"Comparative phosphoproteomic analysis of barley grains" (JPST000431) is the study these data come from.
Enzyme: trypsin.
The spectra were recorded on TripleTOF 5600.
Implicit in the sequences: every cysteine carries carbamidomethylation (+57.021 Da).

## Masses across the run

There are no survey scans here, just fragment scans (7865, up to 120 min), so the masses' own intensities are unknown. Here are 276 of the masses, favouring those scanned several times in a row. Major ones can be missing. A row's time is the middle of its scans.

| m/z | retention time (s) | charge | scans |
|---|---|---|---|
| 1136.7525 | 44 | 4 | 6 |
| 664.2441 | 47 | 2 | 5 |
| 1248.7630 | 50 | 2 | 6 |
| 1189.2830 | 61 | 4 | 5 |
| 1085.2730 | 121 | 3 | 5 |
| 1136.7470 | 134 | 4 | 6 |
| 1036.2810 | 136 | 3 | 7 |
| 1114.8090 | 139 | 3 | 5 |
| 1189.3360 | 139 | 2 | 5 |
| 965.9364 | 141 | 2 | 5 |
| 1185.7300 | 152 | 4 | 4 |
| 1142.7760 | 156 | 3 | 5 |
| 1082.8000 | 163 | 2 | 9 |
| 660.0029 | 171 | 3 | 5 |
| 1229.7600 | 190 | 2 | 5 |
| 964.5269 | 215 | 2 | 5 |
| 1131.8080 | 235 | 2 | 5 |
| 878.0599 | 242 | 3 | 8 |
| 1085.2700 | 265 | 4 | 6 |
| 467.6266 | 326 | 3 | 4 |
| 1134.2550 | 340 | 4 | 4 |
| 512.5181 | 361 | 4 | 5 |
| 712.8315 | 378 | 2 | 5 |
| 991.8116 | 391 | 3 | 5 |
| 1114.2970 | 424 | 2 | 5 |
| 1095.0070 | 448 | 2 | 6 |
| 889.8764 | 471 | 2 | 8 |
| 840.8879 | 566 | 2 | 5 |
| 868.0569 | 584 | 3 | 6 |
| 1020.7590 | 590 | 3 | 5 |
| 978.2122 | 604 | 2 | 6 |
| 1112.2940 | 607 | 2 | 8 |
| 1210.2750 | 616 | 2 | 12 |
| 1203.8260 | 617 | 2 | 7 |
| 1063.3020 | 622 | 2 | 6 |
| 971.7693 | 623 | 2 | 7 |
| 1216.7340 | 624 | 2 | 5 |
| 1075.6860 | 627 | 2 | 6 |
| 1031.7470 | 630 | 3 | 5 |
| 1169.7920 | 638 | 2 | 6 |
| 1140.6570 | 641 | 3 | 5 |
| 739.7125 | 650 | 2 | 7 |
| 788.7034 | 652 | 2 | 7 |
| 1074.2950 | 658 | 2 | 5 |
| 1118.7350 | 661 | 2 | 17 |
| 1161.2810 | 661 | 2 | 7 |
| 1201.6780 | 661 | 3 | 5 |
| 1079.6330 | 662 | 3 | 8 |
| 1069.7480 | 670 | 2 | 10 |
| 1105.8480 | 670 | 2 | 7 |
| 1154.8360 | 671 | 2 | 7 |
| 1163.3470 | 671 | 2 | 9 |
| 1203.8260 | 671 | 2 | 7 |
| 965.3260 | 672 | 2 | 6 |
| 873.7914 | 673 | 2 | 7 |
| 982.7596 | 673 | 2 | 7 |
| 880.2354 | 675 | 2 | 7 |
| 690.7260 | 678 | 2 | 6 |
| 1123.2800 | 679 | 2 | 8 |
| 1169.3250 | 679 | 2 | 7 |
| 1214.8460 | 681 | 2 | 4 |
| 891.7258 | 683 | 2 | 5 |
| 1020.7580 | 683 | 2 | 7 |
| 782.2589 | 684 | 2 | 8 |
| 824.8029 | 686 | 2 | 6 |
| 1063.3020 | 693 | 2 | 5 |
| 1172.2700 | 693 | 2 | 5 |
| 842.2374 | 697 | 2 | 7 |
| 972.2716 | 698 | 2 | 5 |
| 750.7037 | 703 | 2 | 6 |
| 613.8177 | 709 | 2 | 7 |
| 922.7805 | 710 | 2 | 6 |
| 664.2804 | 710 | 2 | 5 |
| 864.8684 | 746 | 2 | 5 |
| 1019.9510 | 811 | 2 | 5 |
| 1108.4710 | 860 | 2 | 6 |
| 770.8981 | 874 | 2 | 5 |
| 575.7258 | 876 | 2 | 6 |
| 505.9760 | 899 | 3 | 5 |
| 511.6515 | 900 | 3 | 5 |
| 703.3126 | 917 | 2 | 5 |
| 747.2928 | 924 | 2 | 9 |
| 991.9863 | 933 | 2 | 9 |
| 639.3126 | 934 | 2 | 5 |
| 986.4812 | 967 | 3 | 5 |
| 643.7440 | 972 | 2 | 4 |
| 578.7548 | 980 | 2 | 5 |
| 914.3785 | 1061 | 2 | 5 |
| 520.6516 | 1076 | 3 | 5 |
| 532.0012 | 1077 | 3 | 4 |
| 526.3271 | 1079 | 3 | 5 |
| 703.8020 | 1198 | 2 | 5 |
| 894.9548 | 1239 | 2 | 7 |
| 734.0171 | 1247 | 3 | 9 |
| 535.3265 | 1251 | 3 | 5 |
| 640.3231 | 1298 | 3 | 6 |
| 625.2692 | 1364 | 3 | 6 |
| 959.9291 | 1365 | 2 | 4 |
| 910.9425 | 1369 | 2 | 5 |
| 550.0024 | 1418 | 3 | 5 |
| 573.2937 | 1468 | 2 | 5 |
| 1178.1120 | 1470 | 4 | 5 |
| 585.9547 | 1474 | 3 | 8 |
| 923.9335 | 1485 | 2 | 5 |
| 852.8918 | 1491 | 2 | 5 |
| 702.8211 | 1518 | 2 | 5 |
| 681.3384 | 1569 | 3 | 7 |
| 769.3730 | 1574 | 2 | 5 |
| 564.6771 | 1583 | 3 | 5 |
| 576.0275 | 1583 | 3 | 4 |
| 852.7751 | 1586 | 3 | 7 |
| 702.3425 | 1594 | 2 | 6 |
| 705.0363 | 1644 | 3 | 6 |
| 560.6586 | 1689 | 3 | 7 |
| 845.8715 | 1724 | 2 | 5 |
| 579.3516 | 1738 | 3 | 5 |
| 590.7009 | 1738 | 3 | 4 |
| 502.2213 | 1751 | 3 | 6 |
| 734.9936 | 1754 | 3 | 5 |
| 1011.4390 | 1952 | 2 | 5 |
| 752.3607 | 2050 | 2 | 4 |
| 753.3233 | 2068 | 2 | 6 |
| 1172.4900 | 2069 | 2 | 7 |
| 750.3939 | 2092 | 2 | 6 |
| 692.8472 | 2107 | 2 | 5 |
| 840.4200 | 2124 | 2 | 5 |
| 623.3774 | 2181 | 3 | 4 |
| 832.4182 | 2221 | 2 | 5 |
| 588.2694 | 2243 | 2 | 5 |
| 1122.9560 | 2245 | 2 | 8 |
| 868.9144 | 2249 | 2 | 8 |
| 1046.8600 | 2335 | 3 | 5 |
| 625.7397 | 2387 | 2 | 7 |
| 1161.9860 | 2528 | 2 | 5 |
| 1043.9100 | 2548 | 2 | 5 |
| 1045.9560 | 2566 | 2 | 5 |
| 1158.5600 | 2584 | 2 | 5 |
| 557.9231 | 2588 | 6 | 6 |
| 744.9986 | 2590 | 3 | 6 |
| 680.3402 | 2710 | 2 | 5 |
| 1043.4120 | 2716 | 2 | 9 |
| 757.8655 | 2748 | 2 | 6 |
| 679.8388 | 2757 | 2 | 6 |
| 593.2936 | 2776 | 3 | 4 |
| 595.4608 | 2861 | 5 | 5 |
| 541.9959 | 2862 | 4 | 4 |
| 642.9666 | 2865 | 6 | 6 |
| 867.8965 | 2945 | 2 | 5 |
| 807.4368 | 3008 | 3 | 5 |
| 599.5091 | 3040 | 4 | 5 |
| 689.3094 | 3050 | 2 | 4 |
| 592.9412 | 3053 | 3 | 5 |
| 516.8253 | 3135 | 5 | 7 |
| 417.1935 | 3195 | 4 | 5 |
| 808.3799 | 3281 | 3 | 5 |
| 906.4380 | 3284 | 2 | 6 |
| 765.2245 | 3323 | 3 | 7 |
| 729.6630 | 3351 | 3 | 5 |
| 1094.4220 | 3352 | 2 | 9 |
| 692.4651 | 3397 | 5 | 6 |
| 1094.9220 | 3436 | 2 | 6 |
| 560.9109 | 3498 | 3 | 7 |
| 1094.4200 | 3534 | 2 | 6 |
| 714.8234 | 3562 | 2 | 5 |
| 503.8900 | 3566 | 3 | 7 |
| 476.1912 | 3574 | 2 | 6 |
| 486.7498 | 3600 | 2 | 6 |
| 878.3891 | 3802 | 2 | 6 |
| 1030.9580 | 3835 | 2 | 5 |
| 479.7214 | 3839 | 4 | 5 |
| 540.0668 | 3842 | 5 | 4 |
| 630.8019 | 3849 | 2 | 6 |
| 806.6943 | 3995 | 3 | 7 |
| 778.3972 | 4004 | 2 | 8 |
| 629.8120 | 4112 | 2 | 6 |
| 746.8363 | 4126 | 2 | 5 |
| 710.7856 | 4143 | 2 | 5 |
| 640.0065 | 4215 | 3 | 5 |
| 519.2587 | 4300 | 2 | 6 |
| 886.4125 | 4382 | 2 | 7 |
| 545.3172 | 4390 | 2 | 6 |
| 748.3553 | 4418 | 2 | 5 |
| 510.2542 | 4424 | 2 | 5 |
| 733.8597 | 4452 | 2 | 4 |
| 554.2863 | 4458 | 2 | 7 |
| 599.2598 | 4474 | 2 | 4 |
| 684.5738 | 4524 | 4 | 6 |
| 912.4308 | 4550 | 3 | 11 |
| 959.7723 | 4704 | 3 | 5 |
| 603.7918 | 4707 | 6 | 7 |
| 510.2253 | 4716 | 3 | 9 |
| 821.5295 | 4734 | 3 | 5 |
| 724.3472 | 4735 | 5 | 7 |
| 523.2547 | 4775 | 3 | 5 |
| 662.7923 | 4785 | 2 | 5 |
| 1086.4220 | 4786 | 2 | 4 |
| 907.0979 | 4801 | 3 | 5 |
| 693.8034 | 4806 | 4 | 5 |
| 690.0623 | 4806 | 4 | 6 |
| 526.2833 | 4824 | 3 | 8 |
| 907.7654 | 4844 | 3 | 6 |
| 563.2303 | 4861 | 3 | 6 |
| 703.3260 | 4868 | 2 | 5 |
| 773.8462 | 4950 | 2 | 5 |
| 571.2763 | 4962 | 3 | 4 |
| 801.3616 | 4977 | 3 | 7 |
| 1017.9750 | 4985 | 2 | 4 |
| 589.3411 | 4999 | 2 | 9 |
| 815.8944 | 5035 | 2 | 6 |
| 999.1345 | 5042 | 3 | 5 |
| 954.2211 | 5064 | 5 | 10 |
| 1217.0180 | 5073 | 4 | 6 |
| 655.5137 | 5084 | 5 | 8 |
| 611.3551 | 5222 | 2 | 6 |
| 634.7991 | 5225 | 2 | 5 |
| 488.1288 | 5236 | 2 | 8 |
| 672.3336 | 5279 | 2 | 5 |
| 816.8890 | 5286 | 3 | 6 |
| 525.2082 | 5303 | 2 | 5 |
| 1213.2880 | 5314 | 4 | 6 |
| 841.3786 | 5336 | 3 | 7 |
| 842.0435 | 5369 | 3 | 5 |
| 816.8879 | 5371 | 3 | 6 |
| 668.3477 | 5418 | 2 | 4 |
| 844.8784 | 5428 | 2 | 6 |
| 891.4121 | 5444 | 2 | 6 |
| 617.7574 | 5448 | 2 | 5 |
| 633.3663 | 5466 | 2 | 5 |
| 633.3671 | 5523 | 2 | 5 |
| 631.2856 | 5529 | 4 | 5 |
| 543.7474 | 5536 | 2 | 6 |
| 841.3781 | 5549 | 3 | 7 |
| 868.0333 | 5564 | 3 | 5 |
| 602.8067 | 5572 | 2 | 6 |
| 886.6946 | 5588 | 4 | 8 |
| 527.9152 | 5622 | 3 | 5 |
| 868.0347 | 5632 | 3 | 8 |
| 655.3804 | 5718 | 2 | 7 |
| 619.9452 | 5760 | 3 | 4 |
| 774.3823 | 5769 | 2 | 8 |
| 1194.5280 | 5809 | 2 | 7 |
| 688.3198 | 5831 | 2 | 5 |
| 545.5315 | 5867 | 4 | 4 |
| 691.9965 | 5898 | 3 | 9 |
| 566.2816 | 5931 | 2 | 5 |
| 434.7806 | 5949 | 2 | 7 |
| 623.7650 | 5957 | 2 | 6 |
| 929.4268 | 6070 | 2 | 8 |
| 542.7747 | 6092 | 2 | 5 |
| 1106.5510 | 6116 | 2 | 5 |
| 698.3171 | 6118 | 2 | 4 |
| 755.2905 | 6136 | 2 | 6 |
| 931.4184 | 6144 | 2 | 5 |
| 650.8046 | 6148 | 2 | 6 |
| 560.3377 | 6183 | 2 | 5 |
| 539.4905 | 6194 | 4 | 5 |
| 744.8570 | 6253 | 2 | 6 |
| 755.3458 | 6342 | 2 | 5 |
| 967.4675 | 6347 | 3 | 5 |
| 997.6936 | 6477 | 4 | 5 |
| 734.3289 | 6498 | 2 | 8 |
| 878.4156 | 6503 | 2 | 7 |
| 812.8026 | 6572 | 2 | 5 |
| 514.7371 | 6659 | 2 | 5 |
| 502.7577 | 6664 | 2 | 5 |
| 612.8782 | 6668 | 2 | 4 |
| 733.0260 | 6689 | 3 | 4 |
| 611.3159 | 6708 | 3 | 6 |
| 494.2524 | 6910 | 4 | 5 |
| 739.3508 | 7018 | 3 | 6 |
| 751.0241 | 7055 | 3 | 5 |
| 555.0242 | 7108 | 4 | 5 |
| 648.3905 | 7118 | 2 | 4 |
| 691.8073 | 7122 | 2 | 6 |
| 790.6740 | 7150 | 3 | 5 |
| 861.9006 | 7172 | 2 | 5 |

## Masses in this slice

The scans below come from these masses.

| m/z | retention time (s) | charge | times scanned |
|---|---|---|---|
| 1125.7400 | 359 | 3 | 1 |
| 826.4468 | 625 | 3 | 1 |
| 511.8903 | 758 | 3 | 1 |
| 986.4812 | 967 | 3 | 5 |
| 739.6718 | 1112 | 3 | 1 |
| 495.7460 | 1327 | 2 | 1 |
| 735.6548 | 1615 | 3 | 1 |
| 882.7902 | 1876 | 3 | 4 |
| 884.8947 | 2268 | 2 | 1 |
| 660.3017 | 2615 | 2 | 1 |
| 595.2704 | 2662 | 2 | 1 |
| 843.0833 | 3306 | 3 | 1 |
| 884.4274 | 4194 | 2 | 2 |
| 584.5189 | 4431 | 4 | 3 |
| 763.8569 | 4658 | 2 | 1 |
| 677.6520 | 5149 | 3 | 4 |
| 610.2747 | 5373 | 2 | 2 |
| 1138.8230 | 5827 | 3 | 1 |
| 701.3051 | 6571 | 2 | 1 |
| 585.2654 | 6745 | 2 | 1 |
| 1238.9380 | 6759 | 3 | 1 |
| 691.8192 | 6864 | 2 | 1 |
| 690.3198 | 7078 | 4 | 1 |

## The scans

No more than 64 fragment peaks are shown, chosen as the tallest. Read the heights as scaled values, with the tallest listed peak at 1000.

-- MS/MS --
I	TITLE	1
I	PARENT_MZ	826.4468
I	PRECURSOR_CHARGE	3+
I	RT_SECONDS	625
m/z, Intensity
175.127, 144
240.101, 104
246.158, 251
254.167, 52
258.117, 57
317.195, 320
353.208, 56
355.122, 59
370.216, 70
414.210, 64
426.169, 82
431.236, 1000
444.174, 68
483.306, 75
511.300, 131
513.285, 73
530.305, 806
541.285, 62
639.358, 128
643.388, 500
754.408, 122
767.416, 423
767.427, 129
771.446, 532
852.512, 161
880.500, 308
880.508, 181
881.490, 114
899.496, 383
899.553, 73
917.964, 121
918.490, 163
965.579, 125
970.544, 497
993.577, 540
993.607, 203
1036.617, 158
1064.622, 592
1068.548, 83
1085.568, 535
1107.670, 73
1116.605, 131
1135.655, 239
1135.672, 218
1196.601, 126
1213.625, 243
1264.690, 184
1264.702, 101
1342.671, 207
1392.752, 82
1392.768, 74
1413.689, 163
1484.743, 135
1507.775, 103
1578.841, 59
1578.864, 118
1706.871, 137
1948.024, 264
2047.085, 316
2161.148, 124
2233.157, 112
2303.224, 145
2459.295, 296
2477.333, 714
Best match: RPSGIQQLLAAEQDAQQIVNAAR (confidence 99%)
Ions assigned: y4 at 431.236; y5 at 530.305; precursor at 2477.333; b10 at 1064.622; b9 at 993.577; y10 at 1085.568; y7 at 771.446; y6 at 643.388; y9 at 970.544; b7 at 767.416; y8 at 899.496; y3 at 317.195; b19 at 2047.085; b8 at 880.500; b18 at 1948.024; y2 at 246.158; y11 at 1213.625; b11 at 1135.655; y12 at 1342.671; y13 at 1413.689; b22 at 2303.224; b16 at 1706.871; y14 at 1484.743; b5 at 511.300; b21(2+) at 1116.605; b6 at 639.358; y11-NH3 at 1196.601; b20 at 2161.148; b14(2+) at 754.408; b17(2+) at 917.964; b14 at 1507.775; b12 at 1264.702; y10-NH3 at 1068.548; b13 at 1392.752; a5 at 483.306; a11 at 1107.670; y5-NH3 at 513.285; internal-AEQD at 444.174; y4-NH3 at 414.210; b15 at 1578.841

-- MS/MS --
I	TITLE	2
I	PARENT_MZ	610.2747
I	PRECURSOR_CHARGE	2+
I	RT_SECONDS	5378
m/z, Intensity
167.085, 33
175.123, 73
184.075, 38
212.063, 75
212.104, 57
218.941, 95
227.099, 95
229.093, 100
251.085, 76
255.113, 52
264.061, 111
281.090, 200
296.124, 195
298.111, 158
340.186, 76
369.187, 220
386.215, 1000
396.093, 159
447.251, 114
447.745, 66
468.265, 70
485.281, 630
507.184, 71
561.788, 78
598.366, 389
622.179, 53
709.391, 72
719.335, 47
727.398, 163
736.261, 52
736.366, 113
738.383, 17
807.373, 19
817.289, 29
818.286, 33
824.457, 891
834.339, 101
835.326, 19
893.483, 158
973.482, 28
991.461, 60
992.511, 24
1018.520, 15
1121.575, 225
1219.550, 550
Best match: NNS[+79.9663]PEIVPNR (confidence 99%)
Ions assigned: y3 at 386.215; y7 at 824.457; y4 at 485.281; precursor at 1219.550; y5 at 598.366; y3-NH3 at 369.187; y6 at 727.398; b3 at 396.093; b3-H3PO4 at 298.111; y8-H3PO4 at 893.483; y8-H3PO4(2+) at 447.251; b7-H3PO4 at 736.366; b7 at 834.339; b2 at 229.093; internal-PEI at 340.186; b2-NH3 at 212.063; y6-H2O at 709.391; internal-S[+79.9663]PEI at 507.184; y8 at 991.461; internal-PN at 212.104; b5 at 622.179

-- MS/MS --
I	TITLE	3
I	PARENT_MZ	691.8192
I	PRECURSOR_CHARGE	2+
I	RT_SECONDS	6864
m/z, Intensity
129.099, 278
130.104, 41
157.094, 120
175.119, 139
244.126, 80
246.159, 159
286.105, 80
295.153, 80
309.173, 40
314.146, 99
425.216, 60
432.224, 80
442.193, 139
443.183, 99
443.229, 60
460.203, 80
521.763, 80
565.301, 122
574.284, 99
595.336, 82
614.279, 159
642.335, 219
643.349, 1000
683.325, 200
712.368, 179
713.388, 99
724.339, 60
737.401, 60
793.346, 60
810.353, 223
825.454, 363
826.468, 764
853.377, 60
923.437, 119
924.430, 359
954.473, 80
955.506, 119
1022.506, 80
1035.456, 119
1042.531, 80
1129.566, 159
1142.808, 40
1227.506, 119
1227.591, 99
Best match: GVSSELS[+79.9663]PNSVAR (confidence 99%)
Ions assigned: y6 at 643.349; y8-H3PO4 at 825.454; y7 at 810.353; y7-H3PO4 at 712.368; y2 at 246.159; y1 at 175.119; b5-H2O at 442.193; b2 at 157.094; y8 at 923.437; y9-NH3 at 1035.456; b3 at 244.126; b5 at 460.203

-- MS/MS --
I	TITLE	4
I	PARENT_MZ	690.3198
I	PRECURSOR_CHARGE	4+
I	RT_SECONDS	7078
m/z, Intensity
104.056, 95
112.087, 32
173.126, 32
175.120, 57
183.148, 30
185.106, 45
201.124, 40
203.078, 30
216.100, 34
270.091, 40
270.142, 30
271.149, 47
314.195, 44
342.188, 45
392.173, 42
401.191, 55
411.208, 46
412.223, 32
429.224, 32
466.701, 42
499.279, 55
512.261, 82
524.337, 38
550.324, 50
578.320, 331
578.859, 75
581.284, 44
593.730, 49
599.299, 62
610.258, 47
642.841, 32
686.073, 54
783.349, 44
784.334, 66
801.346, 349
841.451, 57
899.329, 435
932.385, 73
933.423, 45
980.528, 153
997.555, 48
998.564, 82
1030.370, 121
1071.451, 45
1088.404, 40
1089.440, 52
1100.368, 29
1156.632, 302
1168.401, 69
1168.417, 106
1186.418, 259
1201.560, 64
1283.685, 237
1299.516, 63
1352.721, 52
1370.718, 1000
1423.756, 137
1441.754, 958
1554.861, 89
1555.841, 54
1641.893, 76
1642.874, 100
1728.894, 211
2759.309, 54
Best match: RNASTS[+79.9663]SDMSSLASQGTPSNSAPLRR (confidence 40%) / RNAST[+79.9663]SSDMSSLASQGTPSNSAPLRR (confidence 40%) / RNASTSS[+79.9663]DMSSLASQGTPSNSAPLRR (confidence 10%) / RNAS[+79.9663]TSSDMSSLASQGTPSNSAPLRR (confidence 10%)
Same sequence; the site is what is uncertain.
Ions assigned (best match): y13 at 1370.718; y14 at 1441.754; b8 at 899.329; b8-H3PO4 at 801.346; y11(2+) at 578.320; b11-H2O at 1186.418; y12 at 1283.685; y17 at 1728.894; y9-NH3 at 980.528; y14-H2O at 1423.756; b9 at 1030.370; y15 at 1554.861; b5-H2O at 512.261; y16 at 1641.893; b9-H3PO4 at 932.385; b12-H2O at 1299.516; b6-H3PO4 at 599.299; y1 at 175.120; y9(2+) at 499.279; precursor-NH3(4+) at 686.073; y13-H2O at 1352.721; y9 at 997.555; b2 at 271.149; b4-H2O at 411.208; b3 at 342.188; a3 at 314.195; b9-H3PO4(2+) at 466.701; internal-SL at 201.124; y4-NH3 at 524.337; internal-SQ at 216.100; imm(R-NH3) at 112.087; b4 at 429.224; b10-NH3 at 1100.368

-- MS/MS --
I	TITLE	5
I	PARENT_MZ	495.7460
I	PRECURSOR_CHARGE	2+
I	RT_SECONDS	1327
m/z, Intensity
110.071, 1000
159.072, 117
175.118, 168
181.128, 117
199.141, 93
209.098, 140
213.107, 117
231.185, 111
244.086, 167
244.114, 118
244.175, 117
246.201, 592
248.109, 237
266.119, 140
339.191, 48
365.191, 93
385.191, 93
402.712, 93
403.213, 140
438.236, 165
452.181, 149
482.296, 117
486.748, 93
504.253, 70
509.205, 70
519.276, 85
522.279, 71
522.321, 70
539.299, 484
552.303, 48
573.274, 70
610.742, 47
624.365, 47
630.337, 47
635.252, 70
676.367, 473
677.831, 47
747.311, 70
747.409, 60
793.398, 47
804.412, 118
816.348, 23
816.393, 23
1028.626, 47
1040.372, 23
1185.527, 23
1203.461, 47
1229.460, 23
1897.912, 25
Best match: DAGAHGAHVR (confidence 99%)
Ions assigned: imm(H) at 110.071; y5 at 539.299; y6 at 676.367; y1 at 175.118; y9(2+) at 438.236; b5 at 452.181; y8 at 804.412; internal-GAHV at 365.191; y8(2+) at 402.712; precursor-H2O(2+) at 486.748; y5-NH3 at 522.279; b6 at 509.205; y7 at 747.409

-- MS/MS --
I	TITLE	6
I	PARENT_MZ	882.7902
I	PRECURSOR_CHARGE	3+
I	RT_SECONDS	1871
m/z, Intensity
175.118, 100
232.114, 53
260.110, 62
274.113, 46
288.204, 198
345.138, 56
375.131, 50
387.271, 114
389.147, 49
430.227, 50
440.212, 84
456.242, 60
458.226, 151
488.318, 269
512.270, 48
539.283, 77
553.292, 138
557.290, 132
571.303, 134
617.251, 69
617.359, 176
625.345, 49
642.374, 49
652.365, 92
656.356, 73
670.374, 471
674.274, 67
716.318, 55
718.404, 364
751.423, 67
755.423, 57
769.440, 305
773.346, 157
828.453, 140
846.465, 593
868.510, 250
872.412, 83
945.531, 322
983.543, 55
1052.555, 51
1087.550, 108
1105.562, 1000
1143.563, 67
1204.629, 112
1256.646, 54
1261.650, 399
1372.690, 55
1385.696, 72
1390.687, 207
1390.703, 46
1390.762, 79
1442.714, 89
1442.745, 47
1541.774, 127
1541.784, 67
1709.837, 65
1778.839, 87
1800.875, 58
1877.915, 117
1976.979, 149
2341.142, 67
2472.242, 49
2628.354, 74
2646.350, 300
Best match: ITDGALVVVDCIEGVCVQTETVLR (confidence 99%)
Ions assigned: y9 at 1105.562; y7 at 846.465; b7 at 670.374; y11 at 1261.650; y6 at 718.404; y8 at 945.531; b8 at 769.440; precursor at 2646.350; y4 at 488.318; b9 at 868.510; y2 at 288.204; y5 at 617.359; b5 at 458.226; y17 at 1976.979; y7-H2O at 828.453; y9(2+) at 553.292; b6 at 571.303; y16 at 1877.915; y3 at 387.271; y10 at 1204.629; y9-H2O at 1087.550; y1 at 175.118; b7-H2O at 652.365; b14 at 1442.714; y15 at 1778.839; b5-H2O at 440.212; b13 at 1385.696; b11 at 1143.563; b22-H2O at 2341.142; b8-H2O at 751.423; b15 at 1541.784; b17 at 1800.875; internal-TDGA at 345.138; b10 at 983.543; y12-H2O at 1372.690; b12 at 1256.646; internal-VDC at 375.131; a5 at 430.227; internal-DCI at 389.147; b23 at 2472.242; y12 at 1390.703

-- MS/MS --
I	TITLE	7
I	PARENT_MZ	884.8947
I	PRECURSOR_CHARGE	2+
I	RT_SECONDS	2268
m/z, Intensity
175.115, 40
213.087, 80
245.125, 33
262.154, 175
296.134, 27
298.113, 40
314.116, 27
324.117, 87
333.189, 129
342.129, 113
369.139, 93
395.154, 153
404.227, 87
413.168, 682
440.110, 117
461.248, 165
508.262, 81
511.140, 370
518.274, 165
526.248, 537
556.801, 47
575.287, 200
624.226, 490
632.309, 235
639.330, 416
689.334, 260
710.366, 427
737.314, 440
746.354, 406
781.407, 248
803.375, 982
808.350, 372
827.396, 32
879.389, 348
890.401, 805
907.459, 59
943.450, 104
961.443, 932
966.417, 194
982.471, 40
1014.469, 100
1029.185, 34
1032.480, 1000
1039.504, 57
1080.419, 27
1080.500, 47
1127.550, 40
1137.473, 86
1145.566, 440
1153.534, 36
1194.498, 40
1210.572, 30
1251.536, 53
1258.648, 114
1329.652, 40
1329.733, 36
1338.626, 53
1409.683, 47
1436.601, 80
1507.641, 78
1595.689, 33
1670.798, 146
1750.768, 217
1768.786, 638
Best match: [+42.0106]-S[+79.9663]TEALLAASGGGGGGGAASR (confidence 55%) / [+42.0106]-ST[+79.9663]EALLAASGGGGGGGAASR (confidence 45%)
Same sequence; the site is what is uncertain.
Ions assigned (best match): y14 at 1032.480; y11 at 803.375; y13 at 961.443; y12 at 890.401; b4-H3PO4 at 413.168; precursor at 1768.786; b5-H3PO4 at 526.248; b5 at 624.226; b6 at 737.314; y15 at 1145.566; b7-H3PO4 at 710.366; b6-H3PO4 at 639.330; y10 at 746.354; b7 at 808.350; b4 at 511.140; b8 at 879.389; y9 at 689.334; b8-H3PO4 at 781.407; y8 at 632.309; y7 at 575.287; b9 at 966.417; y2 at 262.154; y5 at 461.248; y6 at 518.274; y3 at 333.189; b3 at 440.110; y16 at 1258.648; b3-H3PO4 at 342.129; y14-H2O at 1014.469; y4 at 404.227; b12 at 1137.473; b17 at 1436.601; b2-H3PO4 at 213.087; b18 at 1507.641; b12-H3PO4 at 1039.504; b14 at 1251.536; b17-H3PO4 at 1338.626; b18-H3PO4 at 1409.683; b13 at 1194.498; b11-H3PO4 at 982.471; y15-H2O at 1127.550; b14-H3PO4 at 1153.534; y2-NH3 at 245.125; b15-H3PO4 at 1210.572

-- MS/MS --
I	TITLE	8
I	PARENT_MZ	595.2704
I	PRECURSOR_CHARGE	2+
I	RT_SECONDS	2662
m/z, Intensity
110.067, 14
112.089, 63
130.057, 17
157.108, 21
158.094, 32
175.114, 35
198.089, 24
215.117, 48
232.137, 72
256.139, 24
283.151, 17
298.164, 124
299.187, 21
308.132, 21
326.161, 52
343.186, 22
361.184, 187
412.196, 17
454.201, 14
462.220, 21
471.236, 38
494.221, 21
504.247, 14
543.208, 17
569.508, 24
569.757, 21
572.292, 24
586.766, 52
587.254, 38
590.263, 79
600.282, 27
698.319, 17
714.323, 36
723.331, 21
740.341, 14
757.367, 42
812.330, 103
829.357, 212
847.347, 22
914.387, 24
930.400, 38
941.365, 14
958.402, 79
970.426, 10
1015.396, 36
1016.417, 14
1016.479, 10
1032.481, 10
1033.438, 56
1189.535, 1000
Best match: RWQEGGDEGR (confidence 99%)
Ions assigned: precursor at 1189.535; b7 at 829.357; y3 at 361.184; b7-NH3 at 812.330; y6 at 590.263; b8 at 958.402; y2 at 232.137; y9 at 1033.438; b2-NH3 at 326.161; precursor-NH3(2+) at 586.766; y2-NH3 at 215.117; a8 at 930.400; b6 at 714.323; y1-NH3 at 158.094; b4 at 600.282; a4 at 572.292; y8 at 847.347; b2 at 343.186; y1-H2O at 157.108; b8-NH3 at 941.365; y9-NH3 at 1016.417

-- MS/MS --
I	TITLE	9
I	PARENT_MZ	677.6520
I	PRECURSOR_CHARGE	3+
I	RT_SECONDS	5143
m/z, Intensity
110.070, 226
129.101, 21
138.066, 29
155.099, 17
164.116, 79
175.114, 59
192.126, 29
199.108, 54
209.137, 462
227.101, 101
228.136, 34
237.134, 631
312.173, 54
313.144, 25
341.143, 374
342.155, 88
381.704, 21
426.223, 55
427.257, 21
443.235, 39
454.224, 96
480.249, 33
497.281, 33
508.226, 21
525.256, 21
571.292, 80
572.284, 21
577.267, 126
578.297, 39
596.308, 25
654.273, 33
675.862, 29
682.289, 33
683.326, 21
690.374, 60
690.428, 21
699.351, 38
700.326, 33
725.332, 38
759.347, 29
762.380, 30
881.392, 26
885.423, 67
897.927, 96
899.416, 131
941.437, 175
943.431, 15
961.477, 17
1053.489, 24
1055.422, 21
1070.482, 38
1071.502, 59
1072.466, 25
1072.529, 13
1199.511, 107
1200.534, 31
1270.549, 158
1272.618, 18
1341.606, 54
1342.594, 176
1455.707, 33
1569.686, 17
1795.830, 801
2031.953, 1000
Best match: HVPENIAAEEGGQQQMHR (confidence 90%)
Ions assigned: b2 at 237.134; a2 at 209.137; internal-PEN at 341.143; imm(H) at 110.070; y8 at 941.437; y11 at 1270.549; b5 at 577.267; y10 at 1199.511; y16(2+) at 897.927; y2 at 312.173; y12 at 1341.606; y9 at 1070.482; b9 at 961.477

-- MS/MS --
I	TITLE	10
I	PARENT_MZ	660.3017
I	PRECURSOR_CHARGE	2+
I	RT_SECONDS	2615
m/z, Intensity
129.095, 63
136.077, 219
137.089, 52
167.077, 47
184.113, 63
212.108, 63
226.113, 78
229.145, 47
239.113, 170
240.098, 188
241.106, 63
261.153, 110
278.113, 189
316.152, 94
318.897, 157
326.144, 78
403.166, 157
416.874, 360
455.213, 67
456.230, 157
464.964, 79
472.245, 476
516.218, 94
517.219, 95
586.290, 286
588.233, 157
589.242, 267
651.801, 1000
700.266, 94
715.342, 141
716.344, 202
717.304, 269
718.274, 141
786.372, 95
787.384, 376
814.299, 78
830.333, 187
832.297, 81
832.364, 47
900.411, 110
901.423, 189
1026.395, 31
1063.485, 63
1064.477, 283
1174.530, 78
Best match: QQYNAENPNNK (confidence 99%)
Ions assigned: precursor-NH3(2+) at 651.801; y4 at 472.245; y5 at 586.290; imm(Y) at 136.077; internal-YN at 278.113; b2-NH3 at 240.098; b7-H2O at 830.333; b2-H2O at 239.113; b3-NH3 at 403.166; b5-NH3 at 588.233; y6 at 715.342; y2 at 261.153; y8 at 900.411; y7 at 786.372; b4-H2O at 516.218; internal-NPN at 326.144; y10-NH3 at 1174.530; y4-NH3 at 455.213; y9 at 1063.485

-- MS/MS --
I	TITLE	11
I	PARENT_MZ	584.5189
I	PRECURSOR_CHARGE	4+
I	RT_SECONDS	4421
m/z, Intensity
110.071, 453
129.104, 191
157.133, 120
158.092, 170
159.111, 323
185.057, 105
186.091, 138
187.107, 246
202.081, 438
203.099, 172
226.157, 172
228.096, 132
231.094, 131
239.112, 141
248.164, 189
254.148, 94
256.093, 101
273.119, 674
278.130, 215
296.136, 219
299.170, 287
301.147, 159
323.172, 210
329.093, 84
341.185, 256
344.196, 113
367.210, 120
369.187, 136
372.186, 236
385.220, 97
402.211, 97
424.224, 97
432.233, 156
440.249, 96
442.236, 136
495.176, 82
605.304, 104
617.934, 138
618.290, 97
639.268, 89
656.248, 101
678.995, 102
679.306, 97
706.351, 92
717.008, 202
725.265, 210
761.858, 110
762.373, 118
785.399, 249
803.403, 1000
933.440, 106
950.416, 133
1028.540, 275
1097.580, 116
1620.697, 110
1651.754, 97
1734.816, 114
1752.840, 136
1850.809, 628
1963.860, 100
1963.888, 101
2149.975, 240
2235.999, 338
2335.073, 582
Best match: VSNAITEGCAHS[+79.9663]PKPTYGHTK (confidence 99%)
Ions assigned: y7 at 803.403; internal-SNA at 273.119; y16 at 1850.809; imm(H) at 110.071; internal-SN at 202.081; y20 at 2235.999; a2 at 159.111; internal-NAI at 299.170; y9 at 1028.540; y7-H2O at 785.399; b2 at 187.107; b4 at 372.186; internal-GHT at 296.136; y1-H2O at 129.104; y2 at 248.164; internal-PK at 226.157; b3 at 301.147; internal-HT at 239.112; y4 at 442.236; y16-H3PO4 at 1752.840; y3-H2O at 367.210; y10-H3PO4 at 1097.580; y14 at 1620.697; y14-H3PO4(2+) at 761.858; y17-H3PO4(2+) at 933.440; y5 at 605.304; y17 at 1963.860; y15-H3PO4 at 1651.754; y3 at 385.220; y7(2+) at 402.211; y4-H2O at 424.224; y6 at 706.351

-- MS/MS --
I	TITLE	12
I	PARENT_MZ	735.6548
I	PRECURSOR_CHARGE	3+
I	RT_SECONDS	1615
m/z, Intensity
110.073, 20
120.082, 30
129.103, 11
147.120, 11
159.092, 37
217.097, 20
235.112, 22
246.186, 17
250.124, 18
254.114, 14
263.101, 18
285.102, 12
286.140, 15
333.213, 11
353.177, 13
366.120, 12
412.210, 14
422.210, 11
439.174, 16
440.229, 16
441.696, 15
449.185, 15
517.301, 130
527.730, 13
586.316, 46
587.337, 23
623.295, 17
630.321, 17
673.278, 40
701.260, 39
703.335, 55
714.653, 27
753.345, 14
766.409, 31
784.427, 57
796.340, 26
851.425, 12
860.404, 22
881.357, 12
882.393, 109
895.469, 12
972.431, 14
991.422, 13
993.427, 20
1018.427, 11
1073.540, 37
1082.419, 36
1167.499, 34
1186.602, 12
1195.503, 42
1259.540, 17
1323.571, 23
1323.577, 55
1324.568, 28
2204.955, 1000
Best match: FDWDHPM[+15.9949]HLQPTS[+79.9663]PSSVK (confidence 95%)
Ions assigned: precursor at 2204.955; y5 at 517.301; y8 at 882.393; y8-H3PO4 at 784.427; y6-H3PO4 at 586.316; b9 at 1195.503; b5 at 701.260; imm(W) at 159.092; b8 at 1082.419; a9 at 1167.499; imm(F) at 120.082; b10 M+1 at 1324.568; b10 at 1323.571; a2 at 235.112; imm(H) at 110.073; y9-NH3 at 993.427; b2 at 263.101; internal-PM[+15.9949]HLQ at 623.295; internal-WDH at 439.174; y8(2+) at 441.696; b3 at 449.185; b7-CH4SO at 881.357; y3 at 333.213; y1-H2O at 129.103

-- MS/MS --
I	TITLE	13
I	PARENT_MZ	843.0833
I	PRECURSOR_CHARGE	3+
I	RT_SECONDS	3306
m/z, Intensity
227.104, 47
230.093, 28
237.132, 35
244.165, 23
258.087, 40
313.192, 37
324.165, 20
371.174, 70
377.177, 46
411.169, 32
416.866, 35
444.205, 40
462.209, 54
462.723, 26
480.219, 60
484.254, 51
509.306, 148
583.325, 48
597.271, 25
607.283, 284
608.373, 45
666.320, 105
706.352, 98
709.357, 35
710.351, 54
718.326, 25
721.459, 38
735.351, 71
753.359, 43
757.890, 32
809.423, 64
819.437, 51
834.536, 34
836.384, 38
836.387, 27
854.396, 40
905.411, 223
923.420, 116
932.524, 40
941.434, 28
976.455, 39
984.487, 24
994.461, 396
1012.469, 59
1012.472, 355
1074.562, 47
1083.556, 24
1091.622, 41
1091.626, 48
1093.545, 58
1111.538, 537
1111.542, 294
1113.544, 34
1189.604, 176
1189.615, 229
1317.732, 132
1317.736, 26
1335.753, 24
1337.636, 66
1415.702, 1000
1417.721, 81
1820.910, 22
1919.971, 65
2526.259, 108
Best match: no reliable match

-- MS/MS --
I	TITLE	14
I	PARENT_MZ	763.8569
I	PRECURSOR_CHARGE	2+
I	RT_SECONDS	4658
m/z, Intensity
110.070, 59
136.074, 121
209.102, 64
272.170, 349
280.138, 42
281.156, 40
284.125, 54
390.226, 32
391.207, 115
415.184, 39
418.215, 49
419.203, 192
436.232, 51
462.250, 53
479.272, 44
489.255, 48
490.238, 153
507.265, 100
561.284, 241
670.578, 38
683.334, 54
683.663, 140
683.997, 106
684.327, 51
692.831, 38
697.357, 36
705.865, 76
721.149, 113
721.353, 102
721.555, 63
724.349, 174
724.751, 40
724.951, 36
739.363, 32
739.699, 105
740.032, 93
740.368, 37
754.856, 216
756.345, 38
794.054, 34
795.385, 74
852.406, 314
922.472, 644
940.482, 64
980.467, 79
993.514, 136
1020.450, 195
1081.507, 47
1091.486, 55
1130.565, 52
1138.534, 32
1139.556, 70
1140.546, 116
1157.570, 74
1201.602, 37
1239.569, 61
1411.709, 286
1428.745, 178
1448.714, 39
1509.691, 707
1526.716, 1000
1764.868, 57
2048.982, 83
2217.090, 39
Best match: QVAHAPQELNS[+79.9663]PR (confidence 99%)
Ions assigned: precursor at 1526.716; y8-H3PO4 at 922.472; y2 at 272.170; precursor-H2O(2+) at 754.856; y8 at 1020.450; b4-NH3 at 419.203; b5-NH3 at 490.238; y9-H3PO4 at 993.514; b5 at 507.265; b11-H3PO4 at 1157.570; imm(H) at 110.070; y9 at 1091.486; y10-H3PO4 at 1130.565; b4 at 436.232; b4-H2O at 418.215; b5-H2O at 489.255; a5 at 479.272; internal-AHA at 280.138; b3-H2O at 281.156; y11-H3PO4 at 1201.602; y6-H3PO4 at 697.357

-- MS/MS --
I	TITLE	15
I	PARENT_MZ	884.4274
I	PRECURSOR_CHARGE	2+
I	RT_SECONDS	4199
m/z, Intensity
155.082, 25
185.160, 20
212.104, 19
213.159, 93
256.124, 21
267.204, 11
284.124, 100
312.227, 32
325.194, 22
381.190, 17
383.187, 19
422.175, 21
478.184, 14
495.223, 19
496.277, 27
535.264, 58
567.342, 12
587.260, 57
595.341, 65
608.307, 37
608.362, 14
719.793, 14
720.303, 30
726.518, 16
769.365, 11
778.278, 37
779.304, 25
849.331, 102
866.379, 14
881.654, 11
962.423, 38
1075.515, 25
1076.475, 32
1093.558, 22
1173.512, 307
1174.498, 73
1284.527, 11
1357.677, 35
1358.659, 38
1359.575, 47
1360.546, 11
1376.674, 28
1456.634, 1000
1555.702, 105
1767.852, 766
Best match: VLVPGEPNIAY[+79.9663]ICSR (confidence 99%)
Ions assigned: y12 at 1456.634; precursor at 1767.852; y9 at 1173.512; y13 at 1555.702; y6 at 849.331; internal-PGE at 284.124; b2 at 213.159; b6 at 595.341; y4 at 535.264; y9(2+) at 587.260; y11 at 1359.575; y7 at 962.423; internal-PGEPNI at 608.307; y8 at 1076.475; b3 at 312.227; y12-NH3(2+) at 720.303; internal-PG at 155.082; y3 at 422.175; internal-PGEPN at 495.223; internal-PN at 212.104; y10-H2O at 1284.527

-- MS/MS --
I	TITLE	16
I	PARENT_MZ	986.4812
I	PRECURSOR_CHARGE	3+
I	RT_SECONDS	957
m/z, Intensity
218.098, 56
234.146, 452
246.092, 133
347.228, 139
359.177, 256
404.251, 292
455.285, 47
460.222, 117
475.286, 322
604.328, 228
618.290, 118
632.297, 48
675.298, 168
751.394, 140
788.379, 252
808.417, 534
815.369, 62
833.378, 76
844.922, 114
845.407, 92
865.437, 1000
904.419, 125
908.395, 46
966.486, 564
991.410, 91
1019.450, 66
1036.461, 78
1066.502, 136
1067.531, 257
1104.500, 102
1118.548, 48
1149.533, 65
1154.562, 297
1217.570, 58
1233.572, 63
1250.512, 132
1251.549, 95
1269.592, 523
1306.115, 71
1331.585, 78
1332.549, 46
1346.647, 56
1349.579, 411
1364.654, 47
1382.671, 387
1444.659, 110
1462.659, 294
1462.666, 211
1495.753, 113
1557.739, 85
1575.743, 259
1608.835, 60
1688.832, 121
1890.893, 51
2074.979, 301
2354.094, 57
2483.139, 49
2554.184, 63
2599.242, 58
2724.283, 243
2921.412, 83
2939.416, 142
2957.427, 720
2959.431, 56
Best match: NMITGTSQADCAVLIIDSTTGGFEAGISK (confidence 99%)
Ions assigned: y9 at 865.437; precursor at 2957.427; y10 at 966.486; y8 at 808.417; y13 at 1269.592; y2 at 234.146; b13 at 1349.579; y14 at 1382.671; y5 at 475.286; b20-H2O at 2074.979; y12 at 1154.562; y4 at 404.251; b15 at 1575.743; y11 at 1067.531; b3 at 359.177; b27 at 2724.283; y6 at 604.328; b14 at 1462.666; y7 at 751.394; y3 at 347.228; b2 at 246.092; b12 at 1250.512; b9 at 904.419; b16 at 1688.832; b6 at 618.290; b4 at 460.222; y15 at 1495.753; b14-H2O at 1444.659; b15-H2O at 1557.739; b13-H2O at 1331.585; b8 at 833.378; b10 at 1019.450; b25 at 2554.184; b8-H2O at 815.369; y16 at 1608.835; y26 at 2599.242; b23 at 2354.094; a2 at 218.098; b18 at 1890.893; b24 at 2483.139; y22-NH3(2+) at 1118.548; internal-LIID at 455.285; y14-H2O at 1364.654; b13-NH3 at 1332.549

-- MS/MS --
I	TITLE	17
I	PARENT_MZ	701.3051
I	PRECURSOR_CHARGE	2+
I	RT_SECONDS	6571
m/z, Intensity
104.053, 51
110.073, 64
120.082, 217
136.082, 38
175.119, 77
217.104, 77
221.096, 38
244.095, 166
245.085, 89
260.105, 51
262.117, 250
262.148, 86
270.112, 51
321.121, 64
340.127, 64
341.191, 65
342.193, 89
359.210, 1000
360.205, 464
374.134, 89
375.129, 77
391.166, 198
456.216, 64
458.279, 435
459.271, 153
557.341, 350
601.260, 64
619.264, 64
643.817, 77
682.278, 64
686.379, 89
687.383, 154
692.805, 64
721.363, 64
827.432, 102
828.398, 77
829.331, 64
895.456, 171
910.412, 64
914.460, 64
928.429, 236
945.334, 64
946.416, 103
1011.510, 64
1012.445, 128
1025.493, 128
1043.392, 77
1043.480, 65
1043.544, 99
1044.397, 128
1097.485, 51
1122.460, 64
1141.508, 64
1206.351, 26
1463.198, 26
Best match: FNES[+79.9663]SAEVVPSR (confidence 65%) / FNESS[+79.9663]AEVVPSR (confidence 35%)
Same sequence; the site is what is uncertain.
Ions assigned (best match): y3 at 359.210; y4 at 458.279; y5 at 557.341; b2 at 262.117; imm(F) at 120.082; b3 at 391.166; internal-NE at 244.095; y8-NH3 at 827.432; b3-NH3 at 374.134; y6 at 686.379; y2 at 262.148; y1 at 175.119; b9 at 1043.392; y3-H2O at 341.191; y11-NH3(2+) at 619.264; precursor-NH3(2+) at 692.805; b10-H2O at 1122.460

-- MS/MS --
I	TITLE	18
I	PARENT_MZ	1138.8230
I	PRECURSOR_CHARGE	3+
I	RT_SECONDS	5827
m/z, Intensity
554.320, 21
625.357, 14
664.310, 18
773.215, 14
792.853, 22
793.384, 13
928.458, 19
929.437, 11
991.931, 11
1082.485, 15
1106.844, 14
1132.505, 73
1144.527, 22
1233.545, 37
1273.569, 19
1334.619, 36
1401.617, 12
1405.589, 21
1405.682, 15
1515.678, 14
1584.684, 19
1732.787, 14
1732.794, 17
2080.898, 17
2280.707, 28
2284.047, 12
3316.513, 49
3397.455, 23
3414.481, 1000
Best match: RFLHASTDSEEGANS[+79.9663]PTEATTPNQESTEEAK (confidence 90%)
Ions assigned: y10 at 1132.505; y11 at 1233.545; y12 at 1334.619; b10 at 1144.527; b15-H3PO4(2+) at 792.853; b4 at 554.320; b15-H3PO4 at 1584.684; b8 at 928.458; b11 at 1273.569; y6 at 664.310; b19 at 2080.898; b14 at 1515.678; b5 at 625.357; y16 at 1732.787; b13 at 1401.617; b19-H3PO4(2+) at 991.931

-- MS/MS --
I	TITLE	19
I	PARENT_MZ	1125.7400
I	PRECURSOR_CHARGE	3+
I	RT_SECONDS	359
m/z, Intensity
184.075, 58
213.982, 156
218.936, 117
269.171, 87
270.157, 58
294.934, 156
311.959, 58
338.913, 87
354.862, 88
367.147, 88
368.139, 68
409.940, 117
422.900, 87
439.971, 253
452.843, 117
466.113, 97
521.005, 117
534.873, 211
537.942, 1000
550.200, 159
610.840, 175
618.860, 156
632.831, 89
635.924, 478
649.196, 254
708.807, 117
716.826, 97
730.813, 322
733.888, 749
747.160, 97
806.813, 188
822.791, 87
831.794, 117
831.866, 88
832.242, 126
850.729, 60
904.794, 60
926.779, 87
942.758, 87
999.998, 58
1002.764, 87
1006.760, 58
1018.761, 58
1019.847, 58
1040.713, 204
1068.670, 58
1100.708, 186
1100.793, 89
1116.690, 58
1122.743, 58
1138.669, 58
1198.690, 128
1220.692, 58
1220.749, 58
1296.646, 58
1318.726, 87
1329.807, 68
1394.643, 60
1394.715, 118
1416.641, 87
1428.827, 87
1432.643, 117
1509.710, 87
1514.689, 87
Best match: unidentified

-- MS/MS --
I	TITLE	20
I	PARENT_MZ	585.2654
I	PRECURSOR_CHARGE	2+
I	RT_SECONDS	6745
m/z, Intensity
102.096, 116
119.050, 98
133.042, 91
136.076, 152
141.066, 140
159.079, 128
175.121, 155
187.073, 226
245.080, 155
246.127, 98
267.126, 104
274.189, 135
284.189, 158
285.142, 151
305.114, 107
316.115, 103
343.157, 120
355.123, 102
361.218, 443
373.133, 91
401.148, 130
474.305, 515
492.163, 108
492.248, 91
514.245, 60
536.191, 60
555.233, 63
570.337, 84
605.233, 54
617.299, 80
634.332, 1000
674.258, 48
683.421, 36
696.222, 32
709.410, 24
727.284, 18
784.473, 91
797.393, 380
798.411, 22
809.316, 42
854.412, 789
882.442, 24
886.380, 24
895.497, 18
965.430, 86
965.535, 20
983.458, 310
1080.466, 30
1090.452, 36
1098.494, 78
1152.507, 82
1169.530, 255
Best match: ADEGYCLSVR (confidence 99%)
Ions assigned: y5 at 634.332; y7 at 854.412; y4 at 474.305; y3 at 361.218; y6 at 797.393; y8 at 983.458; precursor at 1169.530; b2 at 187.073; y1 at 175.121; imm(Y) at 136.076; y2 at 274.189; a2 at 159.079; b3 at 316.115; b4-H2O at 355.123; imm(C(cam)) at 133.042; b4 at 373.133; y5-NH3 at 617.299; y9 at 1098.494; b5 at 536.191; b7 at 809.316; b6 at 696.222; y9-H2O at 1080.466

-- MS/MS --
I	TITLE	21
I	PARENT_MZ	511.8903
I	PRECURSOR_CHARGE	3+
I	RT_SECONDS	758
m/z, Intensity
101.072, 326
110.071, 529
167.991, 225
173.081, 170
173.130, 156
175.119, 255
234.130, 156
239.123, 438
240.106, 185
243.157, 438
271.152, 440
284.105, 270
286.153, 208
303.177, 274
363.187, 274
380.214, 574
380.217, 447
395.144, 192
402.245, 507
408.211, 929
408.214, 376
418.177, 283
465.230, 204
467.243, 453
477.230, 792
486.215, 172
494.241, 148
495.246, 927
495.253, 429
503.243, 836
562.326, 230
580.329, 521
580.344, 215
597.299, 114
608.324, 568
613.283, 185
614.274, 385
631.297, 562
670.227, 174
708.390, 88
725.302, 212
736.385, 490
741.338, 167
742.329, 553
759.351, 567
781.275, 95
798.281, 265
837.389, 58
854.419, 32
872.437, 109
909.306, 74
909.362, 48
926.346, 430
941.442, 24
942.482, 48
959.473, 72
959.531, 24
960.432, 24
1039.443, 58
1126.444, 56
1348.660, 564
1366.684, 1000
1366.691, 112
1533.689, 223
Best match: not identified

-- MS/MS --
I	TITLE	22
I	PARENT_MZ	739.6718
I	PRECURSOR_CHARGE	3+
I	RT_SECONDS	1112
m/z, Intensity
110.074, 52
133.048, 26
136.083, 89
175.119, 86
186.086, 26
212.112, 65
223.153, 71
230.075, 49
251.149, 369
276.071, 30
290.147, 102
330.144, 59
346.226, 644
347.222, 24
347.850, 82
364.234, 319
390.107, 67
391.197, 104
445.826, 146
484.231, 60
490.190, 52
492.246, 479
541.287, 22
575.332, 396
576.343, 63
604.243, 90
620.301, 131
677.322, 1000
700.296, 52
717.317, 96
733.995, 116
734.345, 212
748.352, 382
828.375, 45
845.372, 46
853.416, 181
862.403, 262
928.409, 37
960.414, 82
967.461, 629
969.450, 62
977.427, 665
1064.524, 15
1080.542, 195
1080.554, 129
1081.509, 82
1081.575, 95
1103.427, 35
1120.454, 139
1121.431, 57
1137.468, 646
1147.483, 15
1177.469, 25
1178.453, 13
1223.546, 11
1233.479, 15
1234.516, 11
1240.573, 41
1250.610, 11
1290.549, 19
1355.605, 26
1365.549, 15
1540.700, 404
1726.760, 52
Best match: HLLPNYDNLCDNAGQTTDR (confidence 99%)
Ions assigned: y6 at 677.322; y9 at 977.427; y10 at 1137.468; b3-H2O at 346.226; b8 at 967.461; y4 at 492.246; b13 at 1540.700; b5 at 575.332; y7 at 748.352; b2 at 251.149; b3 at 364.234; y8 at 862.403; b9 at 1080.542; b7 at 853.416; y10-NH3 at 1120.454; y5 at 620.301; precursor-NH3(3+) at 733.995; y3 at 391.197; y2 at 290.147; internal-PNYDNL at 717.317; y1 at 175.119; y9-NH3 at 960.414; a2 at 223.153; internal-CDN at 390.107; b8(2+) at 484.231; internal-PNYD at 490.190; imm(H) at 110.074; internal-DN at 230.075; y8-NH3 at 845.372; b10 at 1240.573; internal-NA at 186.086; b11 at 1355.605; b10-NH3 at 1223.546

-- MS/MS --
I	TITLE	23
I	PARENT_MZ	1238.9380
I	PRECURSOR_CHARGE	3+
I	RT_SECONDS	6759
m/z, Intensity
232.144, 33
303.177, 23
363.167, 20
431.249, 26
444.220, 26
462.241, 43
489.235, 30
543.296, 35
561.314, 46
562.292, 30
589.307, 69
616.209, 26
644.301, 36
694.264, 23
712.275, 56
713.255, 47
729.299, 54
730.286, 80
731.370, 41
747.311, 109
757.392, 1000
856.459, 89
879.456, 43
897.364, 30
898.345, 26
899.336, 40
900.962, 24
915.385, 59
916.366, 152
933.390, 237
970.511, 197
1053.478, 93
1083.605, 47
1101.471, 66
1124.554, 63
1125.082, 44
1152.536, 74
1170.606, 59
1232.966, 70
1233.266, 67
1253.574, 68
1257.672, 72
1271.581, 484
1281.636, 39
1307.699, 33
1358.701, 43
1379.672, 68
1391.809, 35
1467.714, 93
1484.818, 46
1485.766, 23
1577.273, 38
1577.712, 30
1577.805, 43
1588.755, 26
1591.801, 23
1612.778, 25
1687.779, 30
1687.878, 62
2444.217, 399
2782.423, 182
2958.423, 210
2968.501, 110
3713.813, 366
Best match: NNCGSTIWPAGIPVGGGFELGSGQTSSINVPAGTQAGR (confidence 90%)
Ions assigned: y8 at 757.392; b12 at 1271.581; y26 at 2444.217; b8 at 933.390; b30 at 2958.423; y10 at 970.511; y30 at 2782.423; b8-NH3 at 916.366; y31 at 2968.501; b7 at 747.311; b14 at 1467.714; y9 at 856.459; b7-NH3 at 730.286; y13 at 1257.672; y6 at 589.307; b12-H2O at 1253.574; precursor-NH3(3+) at 1233.266; b10 at 1101.471; y24(2+) at 1124.554; b8-H2O at 915.385; y12 at 1170.606; b7-H2O at 729.299; y11 at 1083.605; y14 at 1358.701; y2 at 232.144; b6-H2O at 616.209; y17-H2O at 1612.778; y19(2+) at 900.962; y3 at 303.177; y33(2+) at 1591.801

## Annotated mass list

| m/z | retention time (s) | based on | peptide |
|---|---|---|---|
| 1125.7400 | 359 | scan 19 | unlabelled |
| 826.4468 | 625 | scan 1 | RPSGIQQLLAAEQDAQQIVNAAR |
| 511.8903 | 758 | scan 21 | unlabelled |
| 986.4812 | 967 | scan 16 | NMITGTSQADCAVLIIDSTTGGFEAGISK |
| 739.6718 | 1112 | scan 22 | HLLPNYDNLCDNAGQTTDR |
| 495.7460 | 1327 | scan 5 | DAGAHGAHVR |
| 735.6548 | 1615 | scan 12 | FDWDHPM[+15.9949]HLQPTS[+79.9663]PSSVK |
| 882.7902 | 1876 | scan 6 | ITDGALVVVDCIEGVCVQTETVLR |
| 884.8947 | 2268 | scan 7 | [+42.0106]-S[+79.9663]TEALLAASGGGGGGGAASR (site uncertain) |
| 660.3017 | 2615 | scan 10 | QQYNAENPNNK |
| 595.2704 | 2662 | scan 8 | RWQEGGDEGR |
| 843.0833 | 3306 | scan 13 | unlabelled |
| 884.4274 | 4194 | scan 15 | VLVPGEPNIAY[+79.9663]ICSR |
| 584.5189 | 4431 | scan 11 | VSNAITEGCAHS[+79.9663]PKPTYGHTK |
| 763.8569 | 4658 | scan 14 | QVAHAPQELNS[+79.9663]PR |
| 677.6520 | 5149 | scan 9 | HVPENIAAEEGGQQQMHR |
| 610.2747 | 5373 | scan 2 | NNS[+79.9663]PEIVPNR |
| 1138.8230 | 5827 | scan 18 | RFLHASTDSEEGANS[+79.9663]PTEATTPNQESTEEAK |
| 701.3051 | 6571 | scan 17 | FNES[+79.9663]SAEVVPSR (site uncertain) |
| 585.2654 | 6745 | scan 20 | ADEGYCLSVR |
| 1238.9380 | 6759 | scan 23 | NNCGSTIWPAGIPVGGGFELGSGQTSSINVPAGTQAGR |
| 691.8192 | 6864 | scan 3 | GVSSELS[+79.9663]PNSVAR |
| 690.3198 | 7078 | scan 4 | RNASTS[+79.9663]SDMSSLASQGTPSNSAPLRR (site uncertain) |